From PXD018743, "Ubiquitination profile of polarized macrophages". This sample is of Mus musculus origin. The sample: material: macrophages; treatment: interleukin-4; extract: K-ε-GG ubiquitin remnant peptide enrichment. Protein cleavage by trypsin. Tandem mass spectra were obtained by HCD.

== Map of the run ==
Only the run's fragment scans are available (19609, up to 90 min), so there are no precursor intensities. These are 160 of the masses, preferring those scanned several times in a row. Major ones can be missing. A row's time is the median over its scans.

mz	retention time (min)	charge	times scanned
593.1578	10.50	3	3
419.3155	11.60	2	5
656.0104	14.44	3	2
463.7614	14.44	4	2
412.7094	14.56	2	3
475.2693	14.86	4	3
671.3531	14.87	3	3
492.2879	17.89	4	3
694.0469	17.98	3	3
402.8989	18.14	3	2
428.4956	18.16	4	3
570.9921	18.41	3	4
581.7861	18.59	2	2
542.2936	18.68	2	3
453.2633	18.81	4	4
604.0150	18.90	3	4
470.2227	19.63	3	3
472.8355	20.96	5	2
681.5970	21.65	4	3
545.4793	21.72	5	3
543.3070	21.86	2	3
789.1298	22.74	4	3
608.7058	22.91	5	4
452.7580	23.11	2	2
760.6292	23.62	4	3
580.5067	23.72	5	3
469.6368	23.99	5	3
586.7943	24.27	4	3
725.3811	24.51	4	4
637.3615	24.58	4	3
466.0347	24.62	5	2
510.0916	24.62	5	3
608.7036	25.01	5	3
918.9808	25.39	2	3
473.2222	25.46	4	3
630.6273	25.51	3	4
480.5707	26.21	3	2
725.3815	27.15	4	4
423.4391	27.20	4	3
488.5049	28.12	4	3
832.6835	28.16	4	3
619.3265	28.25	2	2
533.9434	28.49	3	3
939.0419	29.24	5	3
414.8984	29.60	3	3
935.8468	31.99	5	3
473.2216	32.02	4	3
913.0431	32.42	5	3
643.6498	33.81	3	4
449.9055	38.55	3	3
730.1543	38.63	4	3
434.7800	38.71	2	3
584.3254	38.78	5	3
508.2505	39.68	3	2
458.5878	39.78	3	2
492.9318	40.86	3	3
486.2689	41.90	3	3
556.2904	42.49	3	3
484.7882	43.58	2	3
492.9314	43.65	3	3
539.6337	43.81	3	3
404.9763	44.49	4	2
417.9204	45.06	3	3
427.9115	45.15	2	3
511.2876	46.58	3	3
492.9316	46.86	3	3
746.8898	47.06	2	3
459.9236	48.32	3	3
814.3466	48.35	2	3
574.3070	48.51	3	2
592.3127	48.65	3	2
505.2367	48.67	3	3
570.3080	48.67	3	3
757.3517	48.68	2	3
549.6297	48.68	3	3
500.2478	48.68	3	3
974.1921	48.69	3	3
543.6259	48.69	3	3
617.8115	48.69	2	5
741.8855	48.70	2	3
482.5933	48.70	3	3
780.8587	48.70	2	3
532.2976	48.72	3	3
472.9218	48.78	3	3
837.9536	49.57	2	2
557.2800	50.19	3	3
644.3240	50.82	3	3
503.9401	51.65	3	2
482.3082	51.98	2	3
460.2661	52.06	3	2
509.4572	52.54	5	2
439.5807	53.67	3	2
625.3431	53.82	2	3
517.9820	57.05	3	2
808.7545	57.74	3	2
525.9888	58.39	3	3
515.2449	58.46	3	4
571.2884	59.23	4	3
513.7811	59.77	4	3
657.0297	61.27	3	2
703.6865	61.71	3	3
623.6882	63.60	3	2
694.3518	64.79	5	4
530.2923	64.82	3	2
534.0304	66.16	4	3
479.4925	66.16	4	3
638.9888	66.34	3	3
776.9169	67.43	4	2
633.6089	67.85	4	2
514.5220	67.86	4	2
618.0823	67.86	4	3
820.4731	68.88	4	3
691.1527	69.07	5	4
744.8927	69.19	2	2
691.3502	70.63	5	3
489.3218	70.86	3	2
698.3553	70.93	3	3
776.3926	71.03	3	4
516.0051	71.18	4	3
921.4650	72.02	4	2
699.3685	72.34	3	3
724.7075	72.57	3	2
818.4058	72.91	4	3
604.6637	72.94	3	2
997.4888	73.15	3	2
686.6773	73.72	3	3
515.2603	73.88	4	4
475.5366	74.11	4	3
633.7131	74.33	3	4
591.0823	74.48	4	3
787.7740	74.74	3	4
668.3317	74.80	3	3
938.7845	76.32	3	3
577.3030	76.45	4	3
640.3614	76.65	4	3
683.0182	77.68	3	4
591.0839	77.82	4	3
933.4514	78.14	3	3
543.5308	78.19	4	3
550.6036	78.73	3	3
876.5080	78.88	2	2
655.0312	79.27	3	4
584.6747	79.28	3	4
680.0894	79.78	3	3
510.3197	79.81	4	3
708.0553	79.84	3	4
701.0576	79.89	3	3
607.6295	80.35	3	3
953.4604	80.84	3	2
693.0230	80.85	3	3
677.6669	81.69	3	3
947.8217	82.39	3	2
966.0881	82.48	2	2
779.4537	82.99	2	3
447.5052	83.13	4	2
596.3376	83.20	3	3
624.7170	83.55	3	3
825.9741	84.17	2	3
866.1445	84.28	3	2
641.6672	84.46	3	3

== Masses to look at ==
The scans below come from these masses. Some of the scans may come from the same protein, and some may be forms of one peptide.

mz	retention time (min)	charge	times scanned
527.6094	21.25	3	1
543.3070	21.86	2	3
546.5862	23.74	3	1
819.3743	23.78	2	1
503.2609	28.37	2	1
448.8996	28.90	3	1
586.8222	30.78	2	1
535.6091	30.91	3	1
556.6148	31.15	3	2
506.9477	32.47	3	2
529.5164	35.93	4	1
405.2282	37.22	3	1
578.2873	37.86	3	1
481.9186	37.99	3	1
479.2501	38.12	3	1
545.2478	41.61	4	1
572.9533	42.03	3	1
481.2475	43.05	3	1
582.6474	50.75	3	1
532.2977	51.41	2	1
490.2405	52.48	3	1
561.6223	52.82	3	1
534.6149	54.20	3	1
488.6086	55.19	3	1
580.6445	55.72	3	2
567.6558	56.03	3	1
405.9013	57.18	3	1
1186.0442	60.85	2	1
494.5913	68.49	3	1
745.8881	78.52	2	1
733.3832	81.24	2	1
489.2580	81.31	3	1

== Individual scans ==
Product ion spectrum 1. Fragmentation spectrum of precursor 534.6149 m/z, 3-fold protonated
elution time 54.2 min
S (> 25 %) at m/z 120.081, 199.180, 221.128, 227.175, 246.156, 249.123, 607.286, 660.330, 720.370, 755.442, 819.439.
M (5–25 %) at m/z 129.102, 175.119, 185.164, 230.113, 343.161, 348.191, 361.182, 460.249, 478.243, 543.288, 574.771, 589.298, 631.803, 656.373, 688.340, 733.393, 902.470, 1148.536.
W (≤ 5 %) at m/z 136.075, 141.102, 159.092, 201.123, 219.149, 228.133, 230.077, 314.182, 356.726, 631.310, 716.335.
Matches:
  ILLNDMK(+114.04)AEVDAR - 99%
Matched peaks: {"199.18": "a2", "660.33": "y6", "246.16": "y2", "227.18": "b2", "589.30": "y5", "902.47": "y7", "460.25": "y4", "361.18": "y3", "343.16": "int(LND)", "1148.54": "y9", "175.12": "y1", "688.34": "y11^2+", "574.77": "y9^2+"}

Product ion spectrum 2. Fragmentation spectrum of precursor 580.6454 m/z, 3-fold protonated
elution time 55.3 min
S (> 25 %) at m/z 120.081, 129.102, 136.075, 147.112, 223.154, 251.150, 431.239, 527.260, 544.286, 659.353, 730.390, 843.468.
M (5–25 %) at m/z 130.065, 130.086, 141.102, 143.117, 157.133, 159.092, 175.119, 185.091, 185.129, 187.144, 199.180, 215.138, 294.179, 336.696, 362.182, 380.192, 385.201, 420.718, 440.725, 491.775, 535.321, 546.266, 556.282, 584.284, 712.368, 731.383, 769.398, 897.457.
Matches:
  HLEFK(+114.04)QLALDHFK - 99%
Matched peaks: {"730.39": "y6", "251.15": "b2", "129.10": "y1-18", "843.47": "y7", "120.08": "Imm-F", "431.24": "y3", "659.35": "y5", "223.15": "a2", "527.26": "b4", "147.11": "y1", "380.19": "b3", "897.46": "b6", "294.18": "y2", "712.37": "y6-18", "130.09": "y1-17", "362.18": "b3-18", "157.13": "int(LA-28)", "769.40": "b5", "546.27": "y4", "185.13": "int(LA)", "385.20": "b5^2+"}

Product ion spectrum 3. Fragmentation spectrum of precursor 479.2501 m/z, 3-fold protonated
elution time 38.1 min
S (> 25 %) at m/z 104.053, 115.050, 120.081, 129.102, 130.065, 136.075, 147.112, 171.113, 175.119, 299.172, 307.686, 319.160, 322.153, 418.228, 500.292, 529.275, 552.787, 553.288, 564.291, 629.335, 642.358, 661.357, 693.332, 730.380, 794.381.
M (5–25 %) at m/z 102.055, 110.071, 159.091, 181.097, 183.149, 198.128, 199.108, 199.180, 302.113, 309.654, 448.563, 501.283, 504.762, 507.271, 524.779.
Matches:
  KVDWLTEK(+114.04)M(+15.99)R - 99%
Matched peaks: {"104.05": "Imm-M", "794.38": "y5", "693.33": "y4", "730.38": "y5-64", "629.34": "y4-64", "564.29": "y3", "529.28": "b4", "500.29": "y3-64", "175.12": "y1", "642.36": "b5", "322.15": "y2", "501.28": "a4", "159.09": "Imm-W", "102.06": "Imm-E"}

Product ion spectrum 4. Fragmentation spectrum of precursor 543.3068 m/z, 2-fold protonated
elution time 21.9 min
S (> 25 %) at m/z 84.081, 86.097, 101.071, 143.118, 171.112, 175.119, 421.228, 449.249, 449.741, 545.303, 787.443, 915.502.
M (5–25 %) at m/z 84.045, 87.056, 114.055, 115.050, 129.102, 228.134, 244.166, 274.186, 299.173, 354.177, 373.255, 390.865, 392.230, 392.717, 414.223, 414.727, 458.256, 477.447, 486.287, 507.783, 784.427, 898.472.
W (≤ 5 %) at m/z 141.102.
Matches:
  AVQK(+114.04)GDVVR - 99%
Matched peaks: {"143.12": "a2", "545.30": "y5", "449.74": "y7-17^2+", "787.44": "y6", "915.50": "y7", "101.07": "Imm-Q", "449.25": "y7-18^2+", "171.11": "b2", "175.12": "y1", "373.26": "y3", "898.47": "y7-17", "507.78": "y8^2+", "458.26": "y7^2+", "274.19": "y2", "84.05": "Imm-Q-17", "228.13": "int(VQ)", "299.17": "b3"}

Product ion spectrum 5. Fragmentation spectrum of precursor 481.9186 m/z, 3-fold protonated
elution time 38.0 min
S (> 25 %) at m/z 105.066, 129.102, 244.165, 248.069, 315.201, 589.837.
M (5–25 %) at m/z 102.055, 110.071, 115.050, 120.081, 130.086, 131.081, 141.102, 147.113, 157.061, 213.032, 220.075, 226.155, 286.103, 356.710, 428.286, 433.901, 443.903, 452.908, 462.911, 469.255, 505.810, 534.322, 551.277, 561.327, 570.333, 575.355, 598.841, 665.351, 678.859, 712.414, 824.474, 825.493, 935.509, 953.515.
Matches:
  SC(+57.02)EK(+114.04)IHFIAPK - 99%
Matched peaks: {"244.17": "y2", "248.07": "b2", "129.10": "y1-18", "315.20": "y3", "589.84": "y9-18^2+", "226.16": "y2-18", "575.36": "y5", "147.11": "y1", "712.41": "y6", "598.84": "y9^2+", "110.07": "Imm-H", "220.08": "a2", "120.08": "Imm-F", "534.32": "y8^2+", "825.49": "y7", "356.71": "y6^2+", "130.09": "y1-17", "452.91": "y10^3+", "678.86": "y10^2+", "428.29": "y4", "469.26": "int(HFIA)", "102.06": "Imm-E"}

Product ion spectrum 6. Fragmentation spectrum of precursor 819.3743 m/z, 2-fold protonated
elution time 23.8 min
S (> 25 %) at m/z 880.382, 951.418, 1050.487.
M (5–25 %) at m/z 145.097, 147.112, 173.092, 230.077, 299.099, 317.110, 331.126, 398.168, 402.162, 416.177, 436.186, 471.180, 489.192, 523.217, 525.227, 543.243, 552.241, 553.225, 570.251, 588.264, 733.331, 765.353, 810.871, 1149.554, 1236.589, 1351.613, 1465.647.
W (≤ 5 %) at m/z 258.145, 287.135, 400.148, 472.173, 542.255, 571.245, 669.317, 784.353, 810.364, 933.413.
Matches:
  ATNDSVVADK(+114.04)SC(+57.02)EK - 99%
Matched peaks: {"1050.49": "y8", "951.42": "y7", "880.38": "y6", "1149.55": "y9", "765.35": "y5", "523.22": "y4", "1236.59": "y10", "570.25": "b6-18", "402.16": "b4", "489.19": "b5", "471.18": "b5-18", "230.08": "int(ND)", "299.10": "int(NDS-18)", "331.13": "int(TND)", "173.09": "b2", "1351.61": "y11", "588.26": "b6", "436.19": "y3", "145.10": "a2", "317.11": "int(NDS)", "733.33": "y12^2+", "416.18": "int(NDSV)", "1465.65": "y12", "147.11": "y1", "810.87": "precursor-18^2+ 13C", "287.14": "b3", "933.41": "y7-18", "258.15": "y2-18", "669.32": "b7-18", "810.36": "precursor-18^2+"}

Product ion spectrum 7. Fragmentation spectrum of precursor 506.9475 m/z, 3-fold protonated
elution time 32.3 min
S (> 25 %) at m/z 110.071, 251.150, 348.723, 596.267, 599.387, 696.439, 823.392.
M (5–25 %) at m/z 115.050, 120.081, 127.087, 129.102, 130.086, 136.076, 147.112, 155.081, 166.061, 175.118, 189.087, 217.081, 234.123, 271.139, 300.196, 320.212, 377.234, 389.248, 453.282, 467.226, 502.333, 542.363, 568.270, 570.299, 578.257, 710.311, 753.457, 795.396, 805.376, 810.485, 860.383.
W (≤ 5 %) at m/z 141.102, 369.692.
Matches:
  LHSEELGGPPLK(+114.04)K - 99%
Matched peaks: {"599.39": "y4", "348.72": "y5^2+", "823.39": "b8", "596.27": "b5", "251.15": "b2", "696.44": "y5", "110.07": "Imm-H", "389.25": "y2", "129.10": "y1-18", "810.49": "y7", "147.11": "y1", "127.09": "int(GP-28)", "300.20": "y4^2+", "155.08": "int(GP)", "753.46": "y6", "502.33": "y3", "805.38": "b8-18", "115.05": "int(GG)", "467.23": "b4", "130.09": "y1-17", "453.28": "int(PLK(+114.04))", "189.09": "int(SE-28)", "377.23": "y6^2+", "217.08": "int(SE)", "568.27": "a5", "795.40": "a8", "578.26": "b5-18"}

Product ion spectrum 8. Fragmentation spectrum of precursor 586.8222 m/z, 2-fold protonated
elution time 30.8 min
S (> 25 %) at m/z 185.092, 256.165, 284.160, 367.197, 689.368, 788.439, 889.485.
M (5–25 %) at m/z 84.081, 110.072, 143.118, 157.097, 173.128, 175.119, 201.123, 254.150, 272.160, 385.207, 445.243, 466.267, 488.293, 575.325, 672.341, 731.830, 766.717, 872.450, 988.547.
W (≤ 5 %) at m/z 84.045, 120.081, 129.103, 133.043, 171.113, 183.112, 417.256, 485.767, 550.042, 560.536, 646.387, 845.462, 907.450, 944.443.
Matches:
  (+42.01)-AAVTVNSAK(+114.04)R - 99%
Matched peaks: {"889.49": "y7", "689.37": "y5", "185.09": "b2", "788.44": "y6", "367.20": "b4-18", "284.16": "b3", "256.17": "a3", "575.33": "y4", "385.21": "b4", "173.13": "int(VT-28)", "175.12": "y1", "201.12": "int(VT)", "254.15": "int(AVT-18)", "143.12": "int(AV-28)", "872.45": "y7-17", "488.29": "y3", "272.16": "int(AVT)", "466.27": "b5-18", "988.55": "y8", "672.34": "y5-17", "445.24": "y7^2+", "157.10": "a2", "183.11": "int(VT-18)", "171.11": "int(AV)", "417.26": "y2"}

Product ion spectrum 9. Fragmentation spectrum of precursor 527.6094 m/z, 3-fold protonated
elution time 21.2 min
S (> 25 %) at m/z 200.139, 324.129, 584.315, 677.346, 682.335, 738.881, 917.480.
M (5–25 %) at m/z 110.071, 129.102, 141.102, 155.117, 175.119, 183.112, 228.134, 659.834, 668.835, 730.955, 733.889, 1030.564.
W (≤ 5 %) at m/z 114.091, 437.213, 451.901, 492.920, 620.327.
Matches:
  NIGEHINEEK(+114.04)KR - 60%
  NIGEHINEEKK(+114.04)R - 40%
Matched peaks, taking the likeliest candidate: {"200.14": "a2", "677.35": "y10^2+", "917.48": "y6", "324.13": "int(GEH)", "584.32": "y8^2+", "175.12": "y1", "110.07": "Imm-H", "1030.56": "y7", "228.13": "b2", "668.84": "y10-17^2+", "733.89": "y11^2+", "451.90": "y10^3+", "437.21": "int(IGEH)"}

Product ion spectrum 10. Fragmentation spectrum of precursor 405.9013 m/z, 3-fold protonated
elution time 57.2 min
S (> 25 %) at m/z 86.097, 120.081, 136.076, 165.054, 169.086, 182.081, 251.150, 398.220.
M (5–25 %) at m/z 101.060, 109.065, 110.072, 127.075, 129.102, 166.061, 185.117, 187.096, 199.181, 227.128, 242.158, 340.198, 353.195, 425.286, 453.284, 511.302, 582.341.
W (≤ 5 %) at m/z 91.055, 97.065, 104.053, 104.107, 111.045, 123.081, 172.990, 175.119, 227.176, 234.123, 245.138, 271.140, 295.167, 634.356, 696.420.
Matches:
  IHFIAPK(+114.04)IY - 99%
Matched peaks: {"86.10": "Imm-L/I", "182.08": "y1", "136.08": "Imm-Y", "398.22": "b3", "251.15": "b2", "120.08": "Imm-F", "582.34": "b5", "110.07": "Imm-H", "511.30": "b4", "353.20": "y5^2+", "340.20": "b6^2+", "453.28": "int(PK(+114.04)I)", "634.36": "y4", "295.17": "y2"}

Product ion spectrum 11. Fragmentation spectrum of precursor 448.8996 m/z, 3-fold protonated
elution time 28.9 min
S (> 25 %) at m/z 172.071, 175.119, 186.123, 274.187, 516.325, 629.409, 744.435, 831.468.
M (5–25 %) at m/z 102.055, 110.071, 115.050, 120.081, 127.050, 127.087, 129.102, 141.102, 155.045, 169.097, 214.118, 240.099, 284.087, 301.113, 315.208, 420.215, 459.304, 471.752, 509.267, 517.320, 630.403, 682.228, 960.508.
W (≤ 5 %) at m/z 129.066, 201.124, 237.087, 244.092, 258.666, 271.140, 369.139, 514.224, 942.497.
Matches:
  NVGNESDIK(+114.04)VR - 99%
Matched peaks: {"186.12": "a2", "516.33": "y3", "274.19": "y2", "831.47": "y6", "175.12": "y1", "744.44": "y5", "172.07": "int(GN)", "629.41": "y4", "214.12": "b2", "960.51": "y7", "102.06": "Imm-E", "301.11": "int(GNE)", "315.21": "y4^2+", "471.75": "y7-18^2+", "942.50": "y7-18", "271.14": "b3", "244.09": "int(NE)", "514.22": "b5", "258.67": "y3^2+"}

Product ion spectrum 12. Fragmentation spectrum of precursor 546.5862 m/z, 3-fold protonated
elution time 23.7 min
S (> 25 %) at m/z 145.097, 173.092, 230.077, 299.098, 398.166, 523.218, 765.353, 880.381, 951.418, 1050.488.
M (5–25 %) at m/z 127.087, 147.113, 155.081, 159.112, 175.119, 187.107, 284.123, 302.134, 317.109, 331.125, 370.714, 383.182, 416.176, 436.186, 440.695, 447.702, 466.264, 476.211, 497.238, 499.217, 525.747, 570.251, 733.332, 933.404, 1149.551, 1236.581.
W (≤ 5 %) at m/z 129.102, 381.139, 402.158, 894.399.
The same neutral mass as scan 6, in a different charge state and at about the same time. Shared peaks include that scan's y4, y5, y6, y7, y8, y9, y10 and y12^2+.
Matches:
  ATNDSVVADK(+114.04)SC(+57.02)EK - 99%
Matched peaks: {"951.42": "y7", "1050.49": "y8", "145.10": "a2", "880.38": "y6", "173.09": "b2", "523.22": "y4", "299.10": "int(NDS-18)", "230.08": "int(ND)", "765.35": "y5", "476.21": "y7^2+", "317.11": "int(NDS)", "570.25": "b6-18", "525.75": "y8^2+", "436.19": "y3", "284.12": "int(DSV-18)", "416.18": "int(NDSV)", "147.11": "y1", "1149.55": "y9", "383.18": "y5^2+", "331.13": "int(TND)", "302.13": "int(DSV)", "1236.58": "y10", "159.11": "int(SV-28)", "733.33": "y12^2+", "187.11": "int(SV)", "155.08": "b2-18", "440.70": "y6^2+", "933.40": "y7-18", "402.16": "b4", "129.10": "y1-18"}

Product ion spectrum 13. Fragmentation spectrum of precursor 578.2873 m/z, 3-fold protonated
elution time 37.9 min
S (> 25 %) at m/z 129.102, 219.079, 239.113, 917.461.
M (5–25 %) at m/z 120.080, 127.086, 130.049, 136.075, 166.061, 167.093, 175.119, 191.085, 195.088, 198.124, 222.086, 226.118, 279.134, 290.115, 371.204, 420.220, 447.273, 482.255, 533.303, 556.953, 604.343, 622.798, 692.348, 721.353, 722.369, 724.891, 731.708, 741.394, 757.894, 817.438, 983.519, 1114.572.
Matches:
  M(+15.99)AASK(+114.04)MELHALSTGR - 99%
Matched peaks: {"219.08": "b2", "604.34": "y6", "722.37": "y12^2+", "533.30": "y5", "191.09": "a2", "420.22": "y4", "175.12": "y1", "741.39": "y7", "556.95": "precursor-64^3+", "226.12": "b3-64", "1114.57": "y10", "757.89": "y13^2+", "983.52": "y9", "290.12": "b3", "371.20": "y7^2+"}

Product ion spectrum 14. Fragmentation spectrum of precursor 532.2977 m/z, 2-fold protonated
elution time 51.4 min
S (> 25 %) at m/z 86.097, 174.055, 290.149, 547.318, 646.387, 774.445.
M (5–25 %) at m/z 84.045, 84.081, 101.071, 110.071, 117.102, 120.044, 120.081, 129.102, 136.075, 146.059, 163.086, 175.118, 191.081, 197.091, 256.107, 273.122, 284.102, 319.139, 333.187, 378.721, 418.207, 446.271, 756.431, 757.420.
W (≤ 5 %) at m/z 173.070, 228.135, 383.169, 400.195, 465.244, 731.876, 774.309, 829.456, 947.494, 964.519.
Matches: no confident match

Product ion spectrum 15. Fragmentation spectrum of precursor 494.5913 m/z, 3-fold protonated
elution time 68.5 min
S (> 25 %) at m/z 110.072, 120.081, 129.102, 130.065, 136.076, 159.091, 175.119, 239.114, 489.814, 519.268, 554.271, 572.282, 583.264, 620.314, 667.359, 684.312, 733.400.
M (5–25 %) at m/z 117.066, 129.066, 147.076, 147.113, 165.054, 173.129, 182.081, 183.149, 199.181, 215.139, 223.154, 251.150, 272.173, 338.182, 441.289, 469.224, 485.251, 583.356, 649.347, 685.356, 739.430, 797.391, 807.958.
Matches:
  HTVFSIITNFM(+15.99)R - 99%
Matched peaks: {"620.31": "y5-64", "110.07": "Imm-H", "120.08": "Imm-F", "684.31": "y5", "667.36": "b6-18", "554.27": "b5-18", "572.28": "b5", "733.40": "y6-64", "239.11": "b2", "583.26": "y4", "519.27": "y4-64", "175.12": "y1", "685.36": "b6", "485.25": "b4", "797.39": "y6", "469.22": "y3", "215.14": "int(IT)", "338.18": "b3"}

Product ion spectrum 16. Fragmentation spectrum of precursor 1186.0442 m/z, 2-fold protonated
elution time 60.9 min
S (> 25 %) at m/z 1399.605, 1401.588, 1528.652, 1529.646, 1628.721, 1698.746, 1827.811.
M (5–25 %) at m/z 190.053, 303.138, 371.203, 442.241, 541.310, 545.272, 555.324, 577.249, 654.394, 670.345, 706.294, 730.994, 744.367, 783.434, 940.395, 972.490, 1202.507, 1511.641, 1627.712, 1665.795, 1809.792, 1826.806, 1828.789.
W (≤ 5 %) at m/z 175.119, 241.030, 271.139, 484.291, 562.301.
Matches:
  (+42.01)-M(+15.99)LK(+114.04)QAVEPTGGFSFENC(+57.02)QR - 99%
Matched peaks: {"1399.61": "y12", "1529.65": "y13 13C", "1528.65": "y13", "1628.72": "y14 13C", "1698.75": "y15", "1627.71": "y14", "190.05": "b1", "1809.79": "y16-17", "940.40": "y7", "1665.80": "b14", "1826.81": "y16", "1511.64": "y13-17", "577.25": "y4", "371.20": "int(K(+114.04)Q)", "706.29": "y5", "744.37": "b5", "555.32": "int(LK(+114.04)QA)", "545.27": "b3", "303.14": "b2", "541.31": "int(K(+114.04)QAV)", "972.49": "b7", "442.24": "int(K(+114.04)QA)", "175.12": "y1", "484.29": "int(LK(+114.04)Q)"}

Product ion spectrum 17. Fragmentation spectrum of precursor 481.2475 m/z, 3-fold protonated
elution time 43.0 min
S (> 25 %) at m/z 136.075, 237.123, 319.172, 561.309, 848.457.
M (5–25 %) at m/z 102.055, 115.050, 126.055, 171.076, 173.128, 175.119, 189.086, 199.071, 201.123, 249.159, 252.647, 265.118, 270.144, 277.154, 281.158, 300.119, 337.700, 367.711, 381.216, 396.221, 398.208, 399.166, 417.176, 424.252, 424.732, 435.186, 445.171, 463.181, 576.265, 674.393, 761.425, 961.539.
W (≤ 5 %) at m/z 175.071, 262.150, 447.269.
Matches:
  ESTYLSSLK(+114.04)GSR - 99%
Matched peaks: {"136.08": "Imm-Y", "319.17": "y3", "848.46": "y7", "561.31": "y4", "237.12": "int(TY-28)", "761.43": "y6", "249.16": "int(YL-28)", "424.73": "y7^2+", "337.70": "y5^2+", "281.16": "y4^2+", "463.18": "b4-18", "674.39": "y5", "173.13": "int(LS-28)", "381.22": "y6^2+", "265.12": "int(TY)", "961.54": "y8", "102.06": "a1", "175.12": "y1", "201.12": "int(LS)", "199.07": "b2-18", "189.09": "a2", "277.15": "int(YL)", "300.12": "b3-18", "576.27": "b5-18", "262.15": "y2", "175.07": "int(SS)"}

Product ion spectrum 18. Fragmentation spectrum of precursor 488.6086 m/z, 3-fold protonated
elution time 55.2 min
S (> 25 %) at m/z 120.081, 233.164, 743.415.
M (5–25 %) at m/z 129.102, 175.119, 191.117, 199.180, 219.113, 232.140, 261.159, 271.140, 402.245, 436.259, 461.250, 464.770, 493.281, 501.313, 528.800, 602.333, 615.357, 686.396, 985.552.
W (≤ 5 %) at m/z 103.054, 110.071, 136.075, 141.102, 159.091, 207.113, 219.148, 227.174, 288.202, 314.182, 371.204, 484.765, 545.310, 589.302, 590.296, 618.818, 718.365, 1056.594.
Matches:
  FLFAK(+114.04)GANVNLR - 99%
Matched peaks: {"120.08": "Imm-F", "233.16": "a2", "743.42": "y7", "493.28": "y8^2+", "261.16": "b2", "461.25": "b4-18", "615.36": "y5", "402.25": "y3", "175.12": "y1", "686.40": "y6", "191.12": "int(FA-28)", "528.80": "y9^2+", "501.31": "y4", "602.33": "y10^2+", "985.55": "y8", "219.11": "int(FA)", "371.20": "int(AK(+114.04)G)", "484.77": "y8-17^2+", "288.20": "y2", "1056.59": "y9", "314.18": "int(AK(+114.04))"}

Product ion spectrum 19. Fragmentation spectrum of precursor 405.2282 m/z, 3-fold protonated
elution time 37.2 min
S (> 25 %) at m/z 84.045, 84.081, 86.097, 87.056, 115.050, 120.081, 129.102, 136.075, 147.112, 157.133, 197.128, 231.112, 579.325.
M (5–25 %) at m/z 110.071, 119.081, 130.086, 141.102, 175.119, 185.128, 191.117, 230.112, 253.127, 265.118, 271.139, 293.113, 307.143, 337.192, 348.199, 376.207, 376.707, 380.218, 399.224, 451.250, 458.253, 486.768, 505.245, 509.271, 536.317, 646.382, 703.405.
Matches:
  QLALDHFK(+114.04)K - 99%
Matched peaks: {"84.08": "Imm-K-17", "86.10": "Imm-L/I", "120.08": "Imm-F", "129.10": "y1-18", "147.11": "y1", "84.05": "Imm-Q-17", "399.22": "precursor-18^3+", "110.07": "Imm-H", "130.09": "y1-17", "486.77": "y7^2+", "337.19": "y4^2+", "451.25": "y6^2+", "536.32": "y3"}

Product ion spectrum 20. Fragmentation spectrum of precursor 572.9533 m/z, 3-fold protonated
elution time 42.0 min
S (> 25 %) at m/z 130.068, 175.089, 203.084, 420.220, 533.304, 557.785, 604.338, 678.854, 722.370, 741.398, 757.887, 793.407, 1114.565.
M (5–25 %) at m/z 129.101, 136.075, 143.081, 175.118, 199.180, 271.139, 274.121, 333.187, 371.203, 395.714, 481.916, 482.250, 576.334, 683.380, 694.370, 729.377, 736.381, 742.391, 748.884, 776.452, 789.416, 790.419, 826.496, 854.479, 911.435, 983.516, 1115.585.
Compared with scan 13, this peptide measures about 16.00 Da lighter. Recurring here: that scan's y5, y6, y7, y7^2+, y9, y10, y12^2+ and y13^2+. Shifted by that mass: that scan's b2 to 203.08, b3 to 274.12.
Matches:
  MAASK(+114.04)MELHALSTGR - 99%
Matched peaks: {"175.09": "a2", "757.89": "y13^2+", "604.34": "y6", "722.37": "y12^2+", "203.08": "b2", "741.40": "y7", "420.22": "y4", "793.41": "y14^2+", "533.30": "y5", "1114.57": "y10", "557.79": "y10^2+", "678.85": "y11^2+", "854.48": "y8", "983.52": "y9", "274.12": "b3", "175.12": "y1", "748.88": "y13-18^2+", "333.19": "y3", "371.20": "y7^2+", "482.25": "y12^3+ 13C", "481.92": "y12^3+", "143.08": "int(AA)"}

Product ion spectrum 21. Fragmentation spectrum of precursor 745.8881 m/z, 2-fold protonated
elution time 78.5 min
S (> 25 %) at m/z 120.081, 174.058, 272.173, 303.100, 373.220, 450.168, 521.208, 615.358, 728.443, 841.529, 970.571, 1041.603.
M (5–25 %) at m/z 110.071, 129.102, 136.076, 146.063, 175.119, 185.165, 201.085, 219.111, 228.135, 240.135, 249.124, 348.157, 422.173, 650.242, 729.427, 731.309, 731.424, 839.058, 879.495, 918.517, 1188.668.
Matches:
  (+42.01)-MEFAELIK(+114.04)TPR - 99%
Matched peaks: {"303.10": "b2", "615.36": "y4", "450.17": "b3", "120.08": "Imm-F", "1041.60": "y8", "728.44": "y5", "970.57": "y7", "174.06": "b1", "841.53": "y6", "521.21": "b4", "272.17": "y2", "373.22": "y3", "146.06": "a1", "650.24": "b5", "348.16": "int(EFA)", "1188.67": "y9", "175.12": "y1", "201.09": "int(AE)", "422.17": "a3"}

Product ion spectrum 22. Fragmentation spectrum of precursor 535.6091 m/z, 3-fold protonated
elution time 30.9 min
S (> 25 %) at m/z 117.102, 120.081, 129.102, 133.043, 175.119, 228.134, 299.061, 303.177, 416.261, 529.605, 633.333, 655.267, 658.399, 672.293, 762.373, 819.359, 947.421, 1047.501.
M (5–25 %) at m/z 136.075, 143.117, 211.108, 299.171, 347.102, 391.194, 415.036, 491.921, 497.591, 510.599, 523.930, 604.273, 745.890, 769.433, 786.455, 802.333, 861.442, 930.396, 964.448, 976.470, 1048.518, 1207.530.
Matches:
  QEREEFQK(+114.04)LQR - 99%
Matched peaks: {"120.08": "Imm-F", "416.26": "y3", "658.40": "y4", "175.12": "y1", "303.18": "y2", "655.27": "b5-17", "672.29": "b5", "819.36": "b6", "947.42": "b7", "529.61": "precursor-18^3+", "786.46": "y5", "802.33": "b6-17", "930.40": "b7-17", "769.43": "y5-17"}

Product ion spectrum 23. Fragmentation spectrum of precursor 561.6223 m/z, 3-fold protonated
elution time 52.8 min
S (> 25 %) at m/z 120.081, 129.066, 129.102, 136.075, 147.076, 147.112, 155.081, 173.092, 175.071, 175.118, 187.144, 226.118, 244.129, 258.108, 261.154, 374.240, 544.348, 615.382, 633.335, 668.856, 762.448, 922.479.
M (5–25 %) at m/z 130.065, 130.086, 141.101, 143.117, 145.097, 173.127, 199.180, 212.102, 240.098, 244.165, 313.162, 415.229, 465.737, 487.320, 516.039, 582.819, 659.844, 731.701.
Matches:
  SSTAATK(+114.04)C(+57.02)FAGLLNK - 99%
Matched peaks: {"129.10": "y1-18", "544.35": "y5", "120.08": "Imm-F", "261.15": "y2", "922.48": "y8", "615.38": "y6", "147.08": "a2", "258.11": "b3-18", "175.07": "b2", "147.11": "y1", "762.45": "y7", "129.07": "int(AG)", "633.34": "y10^2+", "173.09": "int(TA)", "374.24": "y3", "668.86": "y11^2+", "244.13": "y2-17", "155.08": "int(TA-18)", "130.09": "y1-17", "145.10": "int(TA-28)", "582.82": "y9^2+", "487.32": "y4", "659.84": "y11-18^2+", "244.17": "y4^2+", "415.23": "int(ATK(+114.04))"}

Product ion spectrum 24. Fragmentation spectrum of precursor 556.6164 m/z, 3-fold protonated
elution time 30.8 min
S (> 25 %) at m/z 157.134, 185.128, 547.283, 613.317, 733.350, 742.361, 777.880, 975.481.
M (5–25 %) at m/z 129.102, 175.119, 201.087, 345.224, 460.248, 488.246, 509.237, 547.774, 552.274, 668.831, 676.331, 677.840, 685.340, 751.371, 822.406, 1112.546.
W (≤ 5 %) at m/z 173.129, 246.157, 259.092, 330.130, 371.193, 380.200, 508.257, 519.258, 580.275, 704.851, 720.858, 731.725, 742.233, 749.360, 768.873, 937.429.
Matches:
  LAEELHK(+114.04)GESDVAR - 99%
Matched peaks: {"777.88": "y13^2+", "733.35": "y7", "742.36": "y12^2+", "157.13": "a2", "975.48": "y8", "185.13": "b2", "613.32": "y10^2+", "547.28": "y5", "345.22": "y3", "677.84": "y11^2+", "175.12": "y1", "668.83": "y11-18^2+", "1112.55": "y9", "201.09": "int(AE)", "547.77": "y9-18^2+", "676.33": "y6", "552.27": "b9-18^2+", "488.25": "y8^2+", "509.24": "int(EELH)", "460.25": "y4", "768.87": "y13-18^2+", "246.16": "y2", "330.13": "int(AEE)", "259.09": "int(EE)"}

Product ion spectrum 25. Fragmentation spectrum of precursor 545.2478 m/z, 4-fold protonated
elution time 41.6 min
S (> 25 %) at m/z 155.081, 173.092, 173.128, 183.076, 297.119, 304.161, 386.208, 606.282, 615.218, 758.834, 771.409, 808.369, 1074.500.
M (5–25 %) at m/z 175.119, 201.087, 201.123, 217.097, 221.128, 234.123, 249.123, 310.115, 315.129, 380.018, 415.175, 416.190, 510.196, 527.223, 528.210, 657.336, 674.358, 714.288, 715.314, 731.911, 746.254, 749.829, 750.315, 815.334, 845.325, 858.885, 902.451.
Matches:
  EANFTVSSMHGDMPQK(+114.04)ER - 99%
Matched peaks: {"758.83": "y12^2+", "297.12": "b3-18", "173.13": "int(TV-28)", "771.41": "y5", "386.21": "y5^2+", "606.28": "y9^2+", "1074.50": "y8", "173.09": "a2", "808.37": "y13^2+", "183.08": "b2-18", "304.16": "y2", "175.12": "y1", "674.36": "y4", "858.89": "y14^2+", "750.32": "y12-17^2+", "201.12": "int(TV)", "715.31": "y11^2+", "902.45": "y6", "221.13": "int(FT-28)", "201.09": "b2", "657.34": "y4-17", "249.12": "int(FT)", "315.13": "b3", "310.12": "int(HGD)", "749.83": "y12-18^2+"}

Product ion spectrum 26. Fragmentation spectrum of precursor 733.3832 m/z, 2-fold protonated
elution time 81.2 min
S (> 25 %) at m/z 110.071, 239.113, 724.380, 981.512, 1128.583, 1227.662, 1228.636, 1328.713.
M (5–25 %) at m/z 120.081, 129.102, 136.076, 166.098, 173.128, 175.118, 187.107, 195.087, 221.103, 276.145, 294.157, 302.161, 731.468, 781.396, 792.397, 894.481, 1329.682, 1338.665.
Relative to scan 15, this peptide measures about 16.00 Da lighter. Recurring here: that scan's b2 and y1. Moved by the same mass: scan 15's y6 to 781.40.
Matches:
  HTVFSIITNFMR - 99%
Matched peaks: {"110.07": "Imm-H", "239.11": "b2", "724.38": "precursor-18^2+", "1227.66": "y10", "1128.58": "y9", "1328.71": "y11", "981.51": "y8", "120.08": "Imm-F", "175.12": "y1", "894.48": "y7", "781.40": "y6", "221.10": "b2-18"}

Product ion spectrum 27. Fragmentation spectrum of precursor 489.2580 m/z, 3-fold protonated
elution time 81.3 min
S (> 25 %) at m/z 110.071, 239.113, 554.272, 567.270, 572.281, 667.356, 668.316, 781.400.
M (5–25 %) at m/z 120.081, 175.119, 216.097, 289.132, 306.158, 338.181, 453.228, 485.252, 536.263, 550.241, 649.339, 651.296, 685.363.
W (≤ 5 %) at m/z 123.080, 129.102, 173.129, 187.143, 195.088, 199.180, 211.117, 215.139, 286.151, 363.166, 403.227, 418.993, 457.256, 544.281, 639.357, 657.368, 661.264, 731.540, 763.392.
The same neutral mass as scan 26, at another charge and at about the same time. The peaks in common include scan 26's b2, y1 and y6.
Matches:
  HTVFSIITNFMR - 99%
Matched peaks: {"668.32": "y5", "554.27": "b5-18", "567.27": "y4", "667.36": "b6-18", "781.40": "y6", "239.11": "b2", "110.07": "Imm-H", "572.28": "b5", "175.12": "y1", "120.08": "Imm-F", "453.23": "y3", "685.36": "b6", "306.16": "y2", "485.25": "b4", "338.18": "b3", "216.10": "int(TN)", "289.13": "y2-17", "651.30": "y5-17", "550.24": "y4-17", "657.37": "a6", "215.14": "int(IT)", "763.39": "y6-18", "363.17": "int(TNF)", "457.26": "a4", "211.12": "a2", "187.14": "int(IT-28)"}

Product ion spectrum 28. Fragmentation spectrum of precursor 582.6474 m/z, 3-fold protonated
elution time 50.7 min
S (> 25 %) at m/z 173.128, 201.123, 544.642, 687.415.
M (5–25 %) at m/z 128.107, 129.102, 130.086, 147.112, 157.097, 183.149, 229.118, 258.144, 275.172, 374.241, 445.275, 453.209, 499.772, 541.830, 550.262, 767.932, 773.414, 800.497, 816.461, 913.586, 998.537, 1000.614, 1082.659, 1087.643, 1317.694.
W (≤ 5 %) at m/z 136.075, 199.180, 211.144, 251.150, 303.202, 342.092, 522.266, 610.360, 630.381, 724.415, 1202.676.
Matches:
  TVVEDDSSLIK(+114.04)AVQK - 99%
Matched peaks: {"173.13": "a2", "201.12": "b2", "687.42": "y5", "800.50": "y6", "445.28": "y4", "129.10": "y1-18", "147.11": "y1", "229.12": "int(VE)", "1317.69": "y11", "1000.61": "y8", "913.59": "y7", "275.17": "y2", "130.09": "y1-17", "773.41": "y13^2+", "374.24": "y3", "258.14": "y2-17", "1087.64": "y9", "1202.68": "y10"}

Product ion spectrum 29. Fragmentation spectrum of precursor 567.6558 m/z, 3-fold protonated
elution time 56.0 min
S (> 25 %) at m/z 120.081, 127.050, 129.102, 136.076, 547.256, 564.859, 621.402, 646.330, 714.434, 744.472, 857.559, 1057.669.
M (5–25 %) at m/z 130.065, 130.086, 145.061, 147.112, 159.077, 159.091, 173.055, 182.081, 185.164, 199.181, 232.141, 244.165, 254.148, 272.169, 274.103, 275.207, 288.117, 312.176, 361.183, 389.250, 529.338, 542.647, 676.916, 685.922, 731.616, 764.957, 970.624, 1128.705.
Matches:
  GDTGEIASLLK(+114.04)LNKK - 85%
  GDTGEIASLLKLNK(+114.04)K - 10%
Matched peaks, taking the likeliest candidate: {"714.43": "y12^2+", "621.40": "y10^2+", "564.86": "y9^2+", "129.10": "y1-18", "744.47": "y5", "1057.67": "y8", "857.56": "y6", "147.11": "y1", "529.34": "y8^2+", "173.06": "b2", "145.06": "a2", "1128.71": "y9", "685.92": "y11^2+", "130.09": "y1-17", "764.96": "y13^2+", "159.08": "int(TG)", "288.12": "int(TGE)", "275.21": "y2", "274.10": "b3", "389.25": "y3", "676.92": "y11-18^2+"}

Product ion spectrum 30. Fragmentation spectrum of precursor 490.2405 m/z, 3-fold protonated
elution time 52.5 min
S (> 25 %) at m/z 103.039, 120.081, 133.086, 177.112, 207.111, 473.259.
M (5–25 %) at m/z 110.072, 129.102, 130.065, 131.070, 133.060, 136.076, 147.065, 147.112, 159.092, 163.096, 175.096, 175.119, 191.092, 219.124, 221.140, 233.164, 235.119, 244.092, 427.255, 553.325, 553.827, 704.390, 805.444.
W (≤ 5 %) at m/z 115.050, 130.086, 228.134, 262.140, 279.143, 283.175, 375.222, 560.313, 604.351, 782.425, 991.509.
Matches:
  SFDQWTSK(+114.04)IDK - 99%
Matched peaks: {"207.11": "a2", "120.08": "Imm-F", "704.39": "y5", "805.44": "y6", "159.09": "Imm-W", "147.11": "y1", "129.10": "y1-18", "991.51": "y7", "262.14": "y2", "375.22": "y3", "130.09": "y1-17"}

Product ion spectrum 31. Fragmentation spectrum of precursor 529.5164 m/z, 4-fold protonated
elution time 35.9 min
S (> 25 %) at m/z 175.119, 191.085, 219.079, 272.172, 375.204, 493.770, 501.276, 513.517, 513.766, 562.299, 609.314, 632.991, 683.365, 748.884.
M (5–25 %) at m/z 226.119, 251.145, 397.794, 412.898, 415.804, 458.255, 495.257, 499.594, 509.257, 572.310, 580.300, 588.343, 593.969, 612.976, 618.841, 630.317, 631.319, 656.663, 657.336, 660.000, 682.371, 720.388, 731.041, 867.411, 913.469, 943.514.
Against scan 13, this peptide measures about 382.20 Da heavier. The peaks in common include scan 13's b2 and y1. Shifted by that mass, divided by the ion's charge: that scan's y7^2+ to 562.30 (y10^2+ here), y12^2+ to 913.47 (y15^2+ here).
Matches:
  M(+15.99)AASK(+114.04)MELHALSTGREPR - 99%
Matched peaks: {"272.17": "y2", "748.88": "y13^2+", "683.37": "y12^2+", "513.52": "precursor-64^4+", "513.77": "precursor-64^4+ 13C", "562.30": "y10^2+", "191.09": "a2", "219.08": "b2", "609.31": "y15^3+", "493.77": "y9^2+", "632.99": "y16^3+", "375.20": "y10^3+", "175.12": "y1", "618.84": "y11^2+", "499.59": "y13^3+", "412.90": "y11^3+", "580.30": "y14^3+", "656.66": "y17^3+", "458.26": "y8^2+", "226.12": "b3-64", "913.47": "y15^2+"}

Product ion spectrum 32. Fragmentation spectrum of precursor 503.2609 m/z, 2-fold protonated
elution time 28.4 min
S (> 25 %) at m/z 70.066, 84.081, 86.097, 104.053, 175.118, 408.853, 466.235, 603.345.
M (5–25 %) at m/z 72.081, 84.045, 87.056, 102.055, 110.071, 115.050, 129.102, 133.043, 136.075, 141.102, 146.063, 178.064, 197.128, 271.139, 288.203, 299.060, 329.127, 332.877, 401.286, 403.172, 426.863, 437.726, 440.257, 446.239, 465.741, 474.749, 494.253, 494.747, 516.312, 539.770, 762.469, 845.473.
Matches:
  C(+57.02)K(+114.04)SDLLR - 99%
Matched peaks: {"603.35": "y5", "86.10": "Imm-L/I", "175.12": "y1", "401.29": "y3", "494.25": "precursor-18^2+", "133.04": "a1", "516.31": "y4", "494.75": "precursor-17^2+", "288.20": "y2", "403.17": "b2", "845.47": "y6"}

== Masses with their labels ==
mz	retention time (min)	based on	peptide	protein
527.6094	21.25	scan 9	NIGEHINEEK(+114.04)KR (site uncertain)	Rnasel
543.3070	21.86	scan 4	AVQK(+114.04)GDVVR	Rnasel
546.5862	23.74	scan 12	ATNDSVVADK(+114.04)SC(+57.02)EK	Psmb10
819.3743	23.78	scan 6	ATNDSVVADK(+114.04)SC(+57.02)EK	Psmb10
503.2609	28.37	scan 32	C(+57.02)K(+114.04)SDLLR	Rnasel
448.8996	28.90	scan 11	NVGNESDIK(+114.04)VR	Rnasel
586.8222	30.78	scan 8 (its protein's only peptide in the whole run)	(+42.01)-AAVTVNSAK(+114.04)R	Mthfs (rests on one peptide)
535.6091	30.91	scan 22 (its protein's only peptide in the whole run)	QEREEFQK(+114.04)LQR	Zup1 (rests on one peptide)
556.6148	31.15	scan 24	LAEELHK(+114.04)GESDVAR	Mms19
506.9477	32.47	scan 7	LHSEELGGPPLK(+114.04)K	Nab2
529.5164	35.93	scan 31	M(+15.99)AASK(+114.04)MELHALSTGREPR	Psmb10
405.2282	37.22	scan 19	QLALDHFK(+114.04)K	Atl3
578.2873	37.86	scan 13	M(+15.99)AASK(+114.04)MELHALSTGR	Psmb10
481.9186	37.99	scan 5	SC(+57.02)EK(+114.04)IHFIAPK	Psmb10
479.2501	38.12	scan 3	KVDWLTEK(+114.04)M(+15.99)R	Eif4a3
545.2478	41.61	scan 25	EANFTVSSMHGDMPQK(+114.04)ER	Eif4a3
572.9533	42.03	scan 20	MAASK(+114.04)MELHALSTGR	Psmb10
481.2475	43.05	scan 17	ESTYLSSLK(+114.04)GSR	Nab2
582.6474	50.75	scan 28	TVVEDDSSLIK(+114.04)AVQK	Rnasel
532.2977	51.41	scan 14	unassigned	-
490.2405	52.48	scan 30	SFDQWTSK(+114.04)IDK	Rnasel
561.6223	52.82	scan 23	SSTAATK(+114.04)C(+57.02)FAGLLNK	Mms19
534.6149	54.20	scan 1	ILLNDMK(+114.04)AEVDAR	Rnasel
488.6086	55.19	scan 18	FLFAK(+114.04)GANVNLR	Rnasel
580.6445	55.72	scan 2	HLEFK(+114.04)QLALDHFK	Atl3
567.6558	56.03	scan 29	GDTGEIASLLK(+114.04)LNKK (site uncertain)	Nab2
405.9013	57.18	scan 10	IHFIAPK(+114.04)IY	Psmb10
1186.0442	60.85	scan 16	(+42.01)-M(+15.99)LK(+114.04)QAVEPTGGFSFENC(+57.02)QR	Psmb10
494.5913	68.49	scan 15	HTVFSIITNFM(+15.99)R	Mms19
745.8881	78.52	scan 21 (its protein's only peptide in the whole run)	(+42.01)-MEFAELIK(+114.04)TPR	Mtmr9 (rests on one peptide)
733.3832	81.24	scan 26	HTVFSIITNFMR	Mms19
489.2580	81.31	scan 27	HTVFSIITNFMR	Mms19

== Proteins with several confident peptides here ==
- Scans 1, 4, 9, 11, 18, 28, 30 and 32: 8 peptides of 2-5A-dependent ribonuclease (Rnasel, Q05921). These scans cover residues 21-40, 143-154, 186-198, 596-606, 608-614, 626-636 and 667-678 of its 735 residues.
- Scans 2 and 19: 2 peptides of Atlastin-3 (Atl3, Q91YH5). These scans cover residues 387-400 of its 541 residues.
- Scans 3 and 25: 2 peptides of Eukaryotic initiation factor 4A-III (Eif4a3, Q91VC3). These scans cover residues 289-316 of its 411 residues.
- Scans 5, 6, 10, 12, 13, 16, 20 and 31: 6 peptides of Proteasome subunit beta type-10 (Psmb10, O35955). These scans cover residues 1-19, 59-81 and 97-114 of its 273 residues.
- Scans 7, 17 and 29: 3 peptides of NGFI-A-binding protein 2 (Nab2, Q61127). These scans cover residues 259-273 and 353-377 of its 525 residues.
- Scans 15, 23, 24, 26 and 27: 3 peptides of MMS19 nucleotide excision repair protein homolog (Mms19, Q9D071). These scans cover residues 150-161, 530-543 and 754-768 of its 1031 residues.